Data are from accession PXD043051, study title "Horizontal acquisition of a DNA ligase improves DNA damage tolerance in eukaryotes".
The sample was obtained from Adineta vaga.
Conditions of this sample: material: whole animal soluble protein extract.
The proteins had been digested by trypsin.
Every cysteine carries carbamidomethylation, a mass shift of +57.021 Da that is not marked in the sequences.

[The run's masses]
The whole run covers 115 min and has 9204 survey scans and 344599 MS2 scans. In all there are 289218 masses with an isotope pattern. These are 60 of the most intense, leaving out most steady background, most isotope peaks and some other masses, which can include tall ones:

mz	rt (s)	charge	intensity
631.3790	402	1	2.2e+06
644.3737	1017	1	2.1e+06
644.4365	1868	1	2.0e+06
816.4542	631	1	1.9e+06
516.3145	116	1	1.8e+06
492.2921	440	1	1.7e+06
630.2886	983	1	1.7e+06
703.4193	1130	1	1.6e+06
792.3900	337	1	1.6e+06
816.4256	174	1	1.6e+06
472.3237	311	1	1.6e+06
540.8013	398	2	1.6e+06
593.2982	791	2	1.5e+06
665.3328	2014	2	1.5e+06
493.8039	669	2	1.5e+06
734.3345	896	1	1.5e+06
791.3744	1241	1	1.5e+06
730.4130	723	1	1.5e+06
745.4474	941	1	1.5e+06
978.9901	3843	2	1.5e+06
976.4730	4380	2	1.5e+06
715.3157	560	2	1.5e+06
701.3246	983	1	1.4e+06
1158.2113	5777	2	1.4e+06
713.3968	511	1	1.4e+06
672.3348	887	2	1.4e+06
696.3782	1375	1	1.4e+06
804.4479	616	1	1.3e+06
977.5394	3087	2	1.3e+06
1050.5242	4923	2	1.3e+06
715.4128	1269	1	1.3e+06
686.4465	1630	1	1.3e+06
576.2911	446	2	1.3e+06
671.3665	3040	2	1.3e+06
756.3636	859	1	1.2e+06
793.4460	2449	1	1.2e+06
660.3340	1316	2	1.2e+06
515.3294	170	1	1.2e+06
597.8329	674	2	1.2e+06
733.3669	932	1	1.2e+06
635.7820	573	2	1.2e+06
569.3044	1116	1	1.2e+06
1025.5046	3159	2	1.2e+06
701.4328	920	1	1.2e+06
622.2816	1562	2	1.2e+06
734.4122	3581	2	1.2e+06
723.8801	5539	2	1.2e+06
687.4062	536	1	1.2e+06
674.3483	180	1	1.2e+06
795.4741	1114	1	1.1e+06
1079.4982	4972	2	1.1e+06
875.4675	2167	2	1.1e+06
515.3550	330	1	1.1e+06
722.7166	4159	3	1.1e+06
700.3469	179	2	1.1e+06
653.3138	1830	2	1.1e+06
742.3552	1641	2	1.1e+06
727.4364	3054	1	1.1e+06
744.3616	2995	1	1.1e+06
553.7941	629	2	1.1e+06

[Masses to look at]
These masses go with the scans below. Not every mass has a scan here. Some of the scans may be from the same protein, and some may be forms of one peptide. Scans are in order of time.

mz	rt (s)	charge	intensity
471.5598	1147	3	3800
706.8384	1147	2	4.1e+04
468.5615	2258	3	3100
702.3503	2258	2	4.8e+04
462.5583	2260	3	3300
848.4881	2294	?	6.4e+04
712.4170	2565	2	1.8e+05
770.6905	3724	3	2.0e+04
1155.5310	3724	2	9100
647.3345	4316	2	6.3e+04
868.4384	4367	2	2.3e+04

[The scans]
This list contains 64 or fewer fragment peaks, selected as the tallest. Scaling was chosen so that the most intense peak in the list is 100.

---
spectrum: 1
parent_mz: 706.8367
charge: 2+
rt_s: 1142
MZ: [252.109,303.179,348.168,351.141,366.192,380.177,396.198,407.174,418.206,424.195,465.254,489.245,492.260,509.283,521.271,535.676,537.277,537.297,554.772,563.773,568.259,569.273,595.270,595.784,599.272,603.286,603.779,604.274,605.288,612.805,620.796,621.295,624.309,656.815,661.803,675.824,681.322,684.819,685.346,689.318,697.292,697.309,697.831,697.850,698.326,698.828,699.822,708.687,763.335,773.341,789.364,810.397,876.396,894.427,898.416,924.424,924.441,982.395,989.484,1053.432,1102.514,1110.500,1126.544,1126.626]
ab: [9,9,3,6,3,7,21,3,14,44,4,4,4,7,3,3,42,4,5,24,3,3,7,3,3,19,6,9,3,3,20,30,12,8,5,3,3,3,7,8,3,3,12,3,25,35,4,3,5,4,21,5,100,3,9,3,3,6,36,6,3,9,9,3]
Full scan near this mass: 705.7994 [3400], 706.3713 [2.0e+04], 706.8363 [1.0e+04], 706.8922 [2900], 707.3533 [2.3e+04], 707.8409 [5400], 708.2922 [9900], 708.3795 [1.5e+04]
Matched peaks: y3 (303.179), y4 (418.206), y5 (489.245), y6 (603.286), y7 (789.364), y8 (876.396), y9 (989.484), y10 (1126.544), y10++ (563.773), y11++ (620.796), b4 (424.195), b5 (537.277), b6 (624.309), b7 (810.397), b8 (924.424), b10 (1110.500), y10-H2O++ (554.772), b4-NH3 (407.174), a4 (396.198), a5 (509.283), parent-H2O++ (697.831), parent-NH3++ (698.326), internal NH (252.109), y11++ 13C (621.295), parent-NH3++ 13C (698.828)
Matches:
1) TANHISWNADGAR | 0.99
From: Uncharacterized protein (BJG266_LOCUS12920, A0A814CV75, Adineta steineri)

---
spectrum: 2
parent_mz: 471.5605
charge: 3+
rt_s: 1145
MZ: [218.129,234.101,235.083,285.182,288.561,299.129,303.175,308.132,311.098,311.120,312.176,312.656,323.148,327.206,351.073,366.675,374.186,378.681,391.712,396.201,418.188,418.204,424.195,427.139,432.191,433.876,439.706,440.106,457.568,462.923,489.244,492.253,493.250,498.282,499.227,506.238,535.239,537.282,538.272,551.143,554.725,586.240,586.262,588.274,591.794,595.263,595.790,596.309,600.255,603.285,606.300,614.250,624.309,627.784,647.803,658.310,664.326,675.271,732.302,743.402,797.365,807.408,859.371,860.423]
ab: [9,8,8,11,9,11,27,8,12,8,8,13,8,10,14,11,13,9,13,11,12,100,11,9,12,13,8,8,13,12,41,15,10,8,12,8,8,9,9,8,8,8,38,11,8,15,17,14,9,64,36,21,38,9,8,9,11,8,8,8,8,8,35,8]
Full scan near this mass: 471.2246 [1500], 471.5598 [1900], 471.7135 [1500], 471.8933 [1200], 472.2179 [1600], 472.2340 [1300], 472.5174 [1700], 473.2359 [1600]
The same neutral mass as scan 1, in a different charge state and at about the same time. Recurring here: scan 1's b4, b5, b6, y3, y4, y5 and y6.
Matched peaks: y3 (303.175), y4 (418.204), y5 (489.244), y6 (603.285), b4 (424.195), b5 (537.282), b6 (624.309), b6++ (312.656), y6-NH3 (586.262), y8-NH3 (859.371), y12-NH3++ (647.803), b6-H2O (606.300), a4 (396.201), internal ANH (323.148)
Matches:
1) TANHISWNADGAR | 0.99
From: Uncharacterized protein (BJG266_LOCUS12920, A0A814CV75, Adineta steineri)

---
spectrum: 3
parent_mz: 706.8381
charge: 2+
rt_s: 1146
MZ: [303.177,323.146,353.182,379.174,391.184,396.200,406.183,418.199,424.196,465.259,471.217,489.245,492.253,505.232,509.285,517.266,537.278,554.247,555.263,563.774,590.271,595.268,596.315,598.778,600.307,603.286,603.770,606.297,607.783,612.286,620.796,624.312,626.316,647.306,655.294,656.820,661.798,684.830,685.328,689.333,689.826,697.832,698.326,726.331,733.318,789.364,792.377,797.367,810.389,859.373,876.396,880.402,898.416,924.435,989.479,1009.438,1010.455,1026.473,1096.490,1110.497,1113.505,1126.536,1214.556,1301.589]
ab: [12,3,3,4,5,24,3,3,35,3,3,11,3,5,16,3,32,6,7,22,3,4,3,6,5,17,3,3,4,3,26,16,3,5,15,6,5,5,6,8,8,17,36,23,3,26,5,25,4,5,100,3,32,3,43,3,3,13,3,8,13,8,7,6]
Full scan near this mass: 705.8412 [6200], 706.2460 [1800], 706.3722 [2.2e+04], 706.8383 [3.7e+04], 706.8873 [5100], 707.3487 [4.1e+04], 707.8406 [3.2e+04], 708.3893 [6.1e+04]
Same neutral mass as scan 2, at another charge and at about the same time. The peaks in common include scan 2's b4, b5, b6, y3, y4, y5 and y6.
Matched peaks: y3 (303.177), y4 (418.199), y5 (489.245), y6 (603.286), y7 (789.364), y8 (876.396), y9 (989.479), y10 (1126.536), y10++ (563.774), y11++ (620.796), b4 (424.196), b5 (537.278), b6 (624.312), b7 (810.389), b8 (924.435), b10 (1110.497), y8-NH3 (859.373), y10-NH3++ (555.263), y11-NH3++ (612.286), y12-H2O++ (647.306), b4-H2O (406.183), b6-H2O (606.297), b7-H2O (792.377), a4 (396.200), a5 (509.285), a6 (596.315), parent-H2O++ (697.832), parent-NH3++ (698.326), internal ANH (323.146)
Matches:
1) TANHISWNADGAR | 0.99
From: Uncharacterized protein (BJG266_LOCUS12920, A0A814CV75, Adineta steineri)

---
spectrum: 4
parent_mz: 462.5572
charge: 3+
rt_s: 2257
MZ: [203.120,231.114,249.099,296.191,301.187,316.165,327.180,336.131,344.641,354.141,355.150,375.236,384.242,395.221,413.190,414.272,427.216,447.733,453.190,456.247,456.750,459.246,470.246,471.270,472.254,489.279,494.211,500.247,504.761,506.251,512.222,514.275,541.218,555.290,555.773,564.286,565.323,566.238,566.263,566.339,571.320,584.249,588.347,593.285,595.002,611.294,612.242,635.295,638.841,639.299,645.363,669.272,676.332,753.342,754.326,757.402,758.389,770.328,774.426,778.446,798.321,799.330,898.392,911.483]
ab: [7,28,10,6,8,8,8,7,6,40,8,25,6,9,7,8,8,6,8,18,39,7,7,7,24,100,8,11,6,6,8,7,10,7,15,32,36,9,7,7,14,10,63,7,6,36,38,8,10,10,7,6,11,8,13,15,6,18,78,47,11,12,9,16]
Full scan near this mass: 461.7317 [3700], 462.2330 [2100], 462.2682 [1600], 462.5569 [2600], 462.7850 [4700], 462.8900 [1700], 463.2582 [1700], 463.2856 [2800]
Matched peaks: y3 (375.236), y4 (489.279), y5 (588.347), y6 (774.426), y7 (911.483), y7++ (456.247), y9++ (564.286), b5 (612.242), b6 (798.321), y4-H2O (471.270), y4-NH3 (472.254), y5-NH3 (571.320), y6-NH3 (757.402), y7-NH3++ (447.733), y9-NH3++ (555.773), a2 (231.114), a5 (584.249), a6 (770.328), internal SEH-H2O (336.131), internal SEH (354.141), internal EHW (453.190)
Matches:
1) [-18.0106]-EFSEHWVNTVR | 0.70
From: Uncharacterized protein (BJG266_LOCUS12920, A0A814CV75, Adineta steineri), if the peptide is right

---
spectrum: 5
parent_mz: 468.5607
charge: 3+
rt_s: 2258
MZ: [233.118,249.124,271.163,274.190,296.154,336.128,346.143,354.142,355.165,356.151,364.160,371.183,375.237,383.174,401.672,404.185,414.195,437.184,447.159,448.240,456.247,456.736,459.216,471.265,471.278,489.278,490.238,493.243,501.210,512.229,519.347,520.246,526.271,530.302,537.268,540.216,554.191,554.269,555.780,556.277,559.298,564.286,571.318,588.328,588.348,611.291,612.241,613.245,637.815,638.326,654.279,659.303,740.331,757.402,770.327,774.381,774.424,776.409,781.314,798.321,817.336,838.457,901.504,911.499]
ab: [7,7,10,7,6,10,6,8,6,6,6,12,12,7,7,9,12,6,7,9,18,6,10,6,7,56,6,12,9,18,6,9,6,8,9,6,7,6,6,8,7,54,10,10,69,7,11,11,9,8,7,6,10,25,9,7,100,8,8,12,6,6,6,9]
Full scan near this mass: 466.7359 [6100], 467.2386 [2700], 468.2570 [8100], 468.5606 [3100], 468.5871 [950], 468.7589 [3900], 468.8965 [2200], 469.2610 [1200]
Matched peaks: y2 (274.190), y3 (375.237), y4 (489.278), y5 (588.348), y6 (774.424), y7 (911.499), y7++ (456.247), y9++ (564.286), y10++ (637.815), y4-H2O (471.265), y5-NH3 (571.318), y6-NH3 (757.402), y9-NH3++ (555.780), b3-H2O (346.143), b5-H2O (612.241), b6-H2O (798.321), a2 (249.124), internal SEH (354.142), internal FSEH (501.210), y9-NH3++ 13C (556.277)
Matches:
1) EFSEHWVNTVR | 0.99
From: Uncharacterized protein (BJG266_LOCUS12920, A0A814CV75, Adineta steineri)

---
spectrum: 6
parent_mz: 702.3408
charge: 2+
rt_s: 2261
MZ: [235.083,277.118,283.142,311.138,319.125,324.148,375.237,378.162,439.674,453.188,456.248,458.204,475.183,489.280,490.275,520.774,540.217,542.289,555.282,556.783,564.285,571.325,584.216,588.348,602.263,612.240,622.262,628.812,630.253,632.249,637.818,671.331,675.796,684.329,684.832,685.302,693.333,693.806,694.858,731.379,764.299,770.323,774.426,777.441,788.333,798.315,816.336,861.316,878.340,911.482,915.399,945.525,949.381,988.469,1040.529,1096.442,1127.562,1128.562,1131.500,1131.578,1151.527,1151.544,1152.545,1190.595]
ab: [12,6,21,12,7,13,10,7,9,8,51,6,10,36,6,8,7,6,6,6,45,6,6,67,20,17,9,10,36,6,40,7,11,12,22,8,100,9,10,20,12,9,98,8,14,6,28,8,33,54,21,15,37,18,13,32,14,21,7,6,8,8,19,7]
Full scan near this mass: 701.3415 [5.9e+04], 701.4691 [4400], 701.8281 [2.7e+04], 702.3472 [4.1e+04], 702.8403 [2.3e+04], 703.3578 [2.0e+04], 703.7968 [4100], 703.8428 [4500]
The same neutral mass as scan 5, in a different charge state and at about the same time. Recurring here: that scan's y3, y4, y5, y6, y7, y7++, y9++ and y10++.
Matched peaks: y3 (375.237), y4 (489.280), y5 (588.348), y6 (774.426), y7 (911.482), y7++ (456.248), y8 (1040.529), y8++ (520.774), y9 (1127.562), y9++ (564.285), y10++ (637.818), b2 (277.118), b5 (630.253), b6 (816.336), b7 (915.399), b7++ (458.204), y5-NH3 (571.325), y9-H2O++ (555.282), y10-H2O++ (628.812), b4-H2O (475.183), b5-H2O (612.240), b6-H2O (798.315), a6 (788.333), parent-H2O++ (693.333), internal HW (324.148), internal EHW (453.188), internal SEHW (540.217)
Matches:
1) EFSEHWVNTVR | 0.99
From: Uncharacterized protein (BJG266_LOCUS12920, A0A814CV75, Adineta steineri)

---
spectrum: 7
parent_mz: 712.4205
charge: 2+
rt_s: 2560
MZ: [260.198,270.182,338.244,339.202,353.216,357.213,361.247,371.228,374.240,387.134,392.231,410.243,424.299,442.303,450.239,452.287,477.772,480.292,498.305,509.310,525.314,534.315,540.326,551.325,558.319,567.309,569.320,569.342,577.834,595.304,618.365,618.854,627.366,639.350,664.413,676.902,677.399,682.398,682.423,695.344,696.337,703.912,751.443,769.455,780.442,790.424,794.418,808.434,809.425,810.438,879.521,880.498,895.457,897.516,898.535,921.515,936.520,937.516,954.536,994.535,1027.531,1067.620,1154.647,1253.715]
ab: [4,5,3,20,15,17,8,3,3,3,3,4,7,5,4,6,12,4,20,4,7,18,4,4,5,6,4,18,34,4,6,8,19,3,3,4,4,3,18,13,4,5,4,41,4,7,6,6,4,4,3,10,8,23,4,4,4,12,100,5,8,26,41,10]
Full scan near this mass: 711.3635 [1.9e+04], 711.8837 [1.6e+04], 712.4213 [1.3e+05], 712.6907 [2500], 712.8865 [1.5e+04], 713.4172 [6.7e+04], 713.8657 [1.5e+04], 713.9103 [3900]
Matched peaks: y2 (260.198), y3 (361.247), y4 (498.305), y5 (569.342), y6 (682.423), y7 (769.455), y8 (897.516), y9 (954.536), y9++ (477.772), y10 (1067.620), y10++ (534.315), y11 (1154.647), y11++ (577.834), y12 (1253.715), y12++ (627.366), y13++ (676.902), b3 (270.182), b4 (357.213), y4-H2O (480.292), y5-H2O (551.325), y6-H2O (664.413), y7-H2O (751.443), y8-NH3 (880.498), y9-H2O (936.520), y9-NH3 (937.516), y10-H2O++ (525.314), y11-NH3++ (569.320), y12-H2O++ (618.365), y12-NH3++ (618.854), b4-H2O (339.202), b5-H2O (452.287), b6-H2O (509.310), parent-NH3++ (703.912), y13++ 13C (677.399)
Matches:
1) AVVSLGQSIAHTIK | 0.99
From: Uncharacterized protein (BJG266_LOCUS12920, A0A814CV75, Adineta steineri)

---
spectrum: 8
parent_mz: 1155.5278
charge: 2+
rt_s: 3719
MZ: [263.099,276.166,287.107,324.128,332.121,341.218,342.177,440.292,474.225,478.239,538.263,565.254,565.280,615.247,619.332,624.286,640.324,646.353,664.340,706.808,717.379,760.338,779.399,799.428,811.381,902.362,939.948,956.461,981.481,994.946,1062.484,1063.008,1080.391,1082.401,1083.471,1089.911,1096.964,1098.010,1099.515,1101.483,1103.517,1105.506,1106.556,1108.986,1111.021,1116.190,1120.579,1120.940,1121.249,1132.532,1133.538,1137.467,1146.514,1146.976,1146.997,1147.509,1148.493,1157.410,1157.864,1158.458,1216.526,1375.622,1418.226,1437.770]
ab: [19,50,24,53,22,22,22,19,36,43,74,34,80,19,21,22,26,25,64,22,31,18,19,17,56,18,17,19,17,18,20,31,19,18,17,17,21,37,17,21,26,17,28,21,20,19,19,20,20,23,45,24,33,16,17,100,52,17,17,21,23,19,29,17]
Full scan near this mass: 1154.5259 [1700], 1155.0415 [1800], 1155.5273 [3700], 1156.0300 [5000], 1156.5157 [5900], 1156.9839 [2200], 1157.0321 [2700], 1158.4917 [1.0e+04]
Matched peaks: y2 (276.166), y4 (538.263), y6 (811.381), y18++ (1062.484), y19++ (1098.010), b3 (324.128), b5 (565.280), b6 (664.340), b10 (1101.483), b10-H2O (1083.471), parent-H2O++ (1146.514), parent-NH3++ (1146.997), internal QLV (341.218)
Matches:
1) DAHQLVGGCYNGQVCIFDTR | 0.90
From: Uncharacterized protein (BJG266_LOCUS12920, A0A814CV75, Adineta steineri)

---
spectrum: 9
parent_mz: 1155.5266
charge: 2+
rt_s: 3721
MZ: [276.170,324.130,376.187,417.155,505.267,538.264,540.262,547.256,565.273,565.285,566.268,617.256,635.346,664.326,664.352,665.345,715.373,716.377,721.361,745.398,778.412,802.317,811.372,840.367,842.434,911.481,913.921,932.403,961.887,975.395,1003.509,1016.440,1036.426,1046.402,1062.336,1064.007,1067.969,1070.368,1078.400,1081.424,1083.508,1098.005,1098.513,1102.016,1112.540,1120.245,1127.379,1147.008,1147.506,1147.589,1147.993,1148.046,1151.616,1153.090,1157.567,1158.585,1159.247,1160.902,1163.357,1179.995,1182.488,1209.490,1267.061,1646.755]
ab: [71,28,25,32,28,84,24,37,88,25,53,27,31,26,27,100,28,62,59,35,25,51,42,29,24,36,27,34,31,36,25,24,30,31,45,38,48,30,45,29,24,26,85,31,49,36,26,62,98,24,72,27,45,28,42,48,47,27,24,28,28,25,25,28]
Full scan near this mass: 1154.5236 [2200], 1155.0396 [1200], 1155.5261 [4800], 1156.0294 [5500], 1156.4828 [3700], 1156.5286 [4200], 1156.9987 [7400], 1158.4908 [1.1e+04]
The same precursor as scan 8 and at about the same time. The peaks in common include that scan's b3, b5, b6, y2, y4, y6 and y19++.
Matched peaks: y2 (276.170), y4 (538.264), y6 (811.372), y19++ (1098.005), b3 (324.130), b5 (565.273), b6 (664.352), b7 (721.361), b5-H2O (547.256), parent-NH3++ (1147.008), internal IFD (376.187), parent-NH3++ 13C (1147.506)
Matches:
1) DAHQLVGGCYNGQVCIFDTR | 0.90
From: Uncharacterized protein (BJG266_LOCUS12920, A0A814CV75, Adineta steineri)

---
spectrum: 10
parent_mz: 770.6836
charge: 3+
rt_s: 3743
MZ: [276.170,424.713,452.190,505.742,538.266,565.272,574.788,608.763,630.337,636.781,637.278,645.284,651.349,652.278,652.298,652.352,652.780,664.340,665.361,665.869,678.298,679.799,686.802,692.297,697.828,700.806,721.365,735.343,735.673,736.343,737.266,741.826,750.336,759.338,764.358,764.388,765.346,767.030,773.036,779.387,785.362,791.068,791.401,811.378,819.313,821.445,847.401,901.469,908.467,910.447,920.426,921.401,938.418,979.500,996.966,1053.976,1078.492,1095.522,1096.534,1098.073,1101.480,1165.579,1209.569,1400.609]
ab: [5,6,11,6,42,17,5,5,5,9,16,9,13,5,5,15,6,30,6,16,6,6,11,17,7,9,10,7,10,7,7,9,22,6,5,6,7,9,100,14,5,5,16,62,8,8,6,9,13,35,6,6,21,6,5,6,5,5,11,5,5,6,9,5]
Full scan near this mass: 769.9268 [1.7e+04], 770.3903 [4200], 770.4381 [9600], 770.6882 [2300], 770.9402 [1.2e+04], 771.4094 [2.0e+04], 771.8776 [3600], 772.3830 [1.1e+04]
The same neutral mass as scan 9, in a different charge state and at about the same time. Recurring here: that scan's b5, b6, b7, y2, y4 and y6.
Matched peaks: y2 (276.170), y4 (538.266), y5 (651.349), y6 (811.378), y7 (910.447), y9 (1095.522), y10 (1209.569), b4 (452.190), b5 (565.272), b6 (664.340), b7 (721.365), b9 (938.418), b10 (1101.480), b12++ (636.781), b13 (1400.609), b13++ (700.806), b14++ (750.336), y9-NH3 (1078.492), y18-NH3++ (1053.976), b9-NH3 (921.401), b13-NH3++ (692.297), b14-NH3++ (741.826)
Matches:
1) DAHQLVGGCYNGQVCIFDTR | 0.99
From: Uncharacterized protein (BJG266_LOCUS12920, A0A814CV75, Adineta steineri)

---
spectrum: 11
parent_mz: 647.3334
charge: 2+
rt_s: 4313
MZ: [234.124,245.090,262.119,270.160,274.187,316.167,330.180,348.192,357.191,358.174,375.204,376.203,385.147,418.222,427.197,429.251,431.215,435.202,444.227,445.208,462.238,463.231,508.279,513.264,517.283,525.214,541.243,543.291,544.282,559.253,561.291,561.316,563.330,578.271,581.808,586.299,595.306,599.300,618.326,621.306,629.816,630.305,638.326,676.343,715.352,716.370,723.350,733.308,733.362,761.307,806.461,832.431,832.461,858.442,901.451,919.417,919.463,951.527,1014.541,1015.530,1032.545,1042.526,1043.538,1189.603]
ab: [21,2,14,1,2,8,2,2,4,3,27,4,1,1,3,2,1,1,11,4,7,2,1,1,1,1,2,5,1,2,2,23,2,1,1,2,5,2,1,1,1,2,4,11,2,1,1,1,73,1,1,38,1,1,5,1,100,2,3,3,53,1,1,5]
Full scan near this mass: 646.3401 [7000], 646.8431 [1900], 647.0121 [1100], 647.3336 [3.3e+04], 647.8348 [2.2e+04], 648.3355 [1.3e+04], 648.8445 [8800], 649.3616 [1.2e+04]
Matched peaks: y2 (274.187), y4 (561.316), y5 (676.343), y7 (832.431), y8 (919.463), y9 (1032.545), b2 (262.119), b3 (375.204), b4 (462.238), b6 (618.326), b7 (733.362), b8 (919.417), y8-H2O (901.451), y9-H2O (1014.541), y9-NH3 (1015.530), y10-NH3++ (581.808), b2-NH3 (245.090), b3-H2O (357.191), b3-NH3 (358.174), b4-H2O (444.227), b4-NH3 (445.208), b5-H2O (543.291), b5-NH3 (544.282), b7-H2O (715.352), a2 (234.124), parent-H2O++ (638.326), internal FLS-H2O (330.180), internal FLS (348.192)
Matches:
1) NFLSVGDWTVR | 0.99
From: a variant or close relative of Uncharacterized protein (BJG266_LOCUS12920, A0A814CV75, Adineta steineri)

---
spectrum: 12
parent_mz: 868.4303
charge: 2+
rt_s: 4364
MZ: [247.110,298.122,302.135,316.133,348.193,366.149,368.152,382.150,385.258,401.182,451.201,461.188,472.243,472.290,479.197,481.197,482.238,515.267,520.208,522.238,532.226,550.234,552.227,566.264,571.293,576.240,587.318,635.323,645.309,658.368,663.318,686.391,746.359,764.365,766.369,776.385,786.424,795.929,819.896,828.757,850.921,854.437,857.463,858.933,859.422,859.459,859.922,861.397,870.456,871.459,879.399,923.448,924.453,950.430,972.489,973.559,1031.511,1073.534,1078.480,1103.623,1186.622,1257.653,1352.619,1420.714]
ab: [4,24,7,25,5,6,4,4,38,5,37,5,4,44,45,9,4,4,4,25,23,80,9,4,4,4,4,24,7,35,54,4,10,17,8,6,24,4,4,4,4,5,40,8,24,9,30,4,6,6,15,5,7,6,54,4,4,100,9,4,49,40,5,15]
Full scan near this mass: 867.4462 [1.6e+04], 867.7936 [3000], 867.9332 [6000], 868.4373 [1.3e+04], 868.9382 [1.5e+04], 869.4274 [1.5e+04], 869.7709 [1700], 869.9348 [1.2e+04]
Matched peaks: y3 (385.258), y4 (472.290), y5 (658.368), y6 (786.424), y7 (857.463), y8 (972.489), y9 (1073.534), y10 (1186.622), y11 (1257.653), y12 (1420.714), y13++ (776.385), y14++ (819.896), b3 (316.133), b4 (479.197), b5 (550.234), b6 (663.318), b7 (764.365), b8 (879.399), b9 (950.430), b10 (1078.480), b3-H2O (298.122), b4-H2O (461.188), b5-H2O (532.226), b6-H2O (645.309), b7-H2O (746.359), a4 (451.201), a5 (522.238), a6 (635.323), parent-H2O++ (859.422), parent-NH3++ (859.922), internal YAL (348.193), internal MYA (366.149)
Matches:
1) PSMYALTDAQWSPIR | 0.99
From: a variant or close relative of Uncharacterized protein (BJG266_LOCUS12920, A0A814CV75, Adineta steineri)

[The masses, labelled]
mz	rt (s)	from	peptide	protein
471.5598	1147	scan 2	TANHISWNADGAR	Uncharacterized protein (A0A814CV75)
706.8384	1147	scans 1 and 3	TANHISWNADGAR	Uncharacterized protein (A0A814CV75)
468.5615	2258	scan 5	EFSEHWVNTVR	Uncharacterized protein (A0A814CV75)
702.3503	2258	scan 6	EFSEHWVNTVR	Uncharacterized protein (A0A814CV75)
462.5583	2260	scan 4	[-18.0106]-EFSEHWVNTVR (uncertain)	Uncharacterized protein (A0A814CV75), if the peptide is right
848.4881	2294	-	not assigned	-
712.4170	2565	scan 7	AVVSLGQSIAHTIK	Uncharacterized protein (A0A814CV75)
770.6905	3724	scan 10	DAHQLVGGCYNGQVCIFDTR	Uncharacterized protein (A0A814CV75)
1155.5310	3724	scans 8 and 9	DAHQLVGGCYNGQVCIFDTR	Uncharacterized protein (A0A814CV75)
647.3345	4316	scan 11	NFLSVGDWTVR	a variant or close relative of Uncharacterized protein (A0A814CV75)
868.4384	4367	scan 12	PSMYALTDAQWSPIR	a variant or close relative of Uncharacterized protein (A0A814CV75)

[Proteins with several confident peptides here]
- Scans 1, 2, 3, 5, 6, 7, 8, 9, 10, 11 and 12: 6 peptides of Uncharacterized protein (BJG266_LOCUS12920, A0A814CV75, Adineta steineri) or of its close relatives. Scan 4 may belong here too.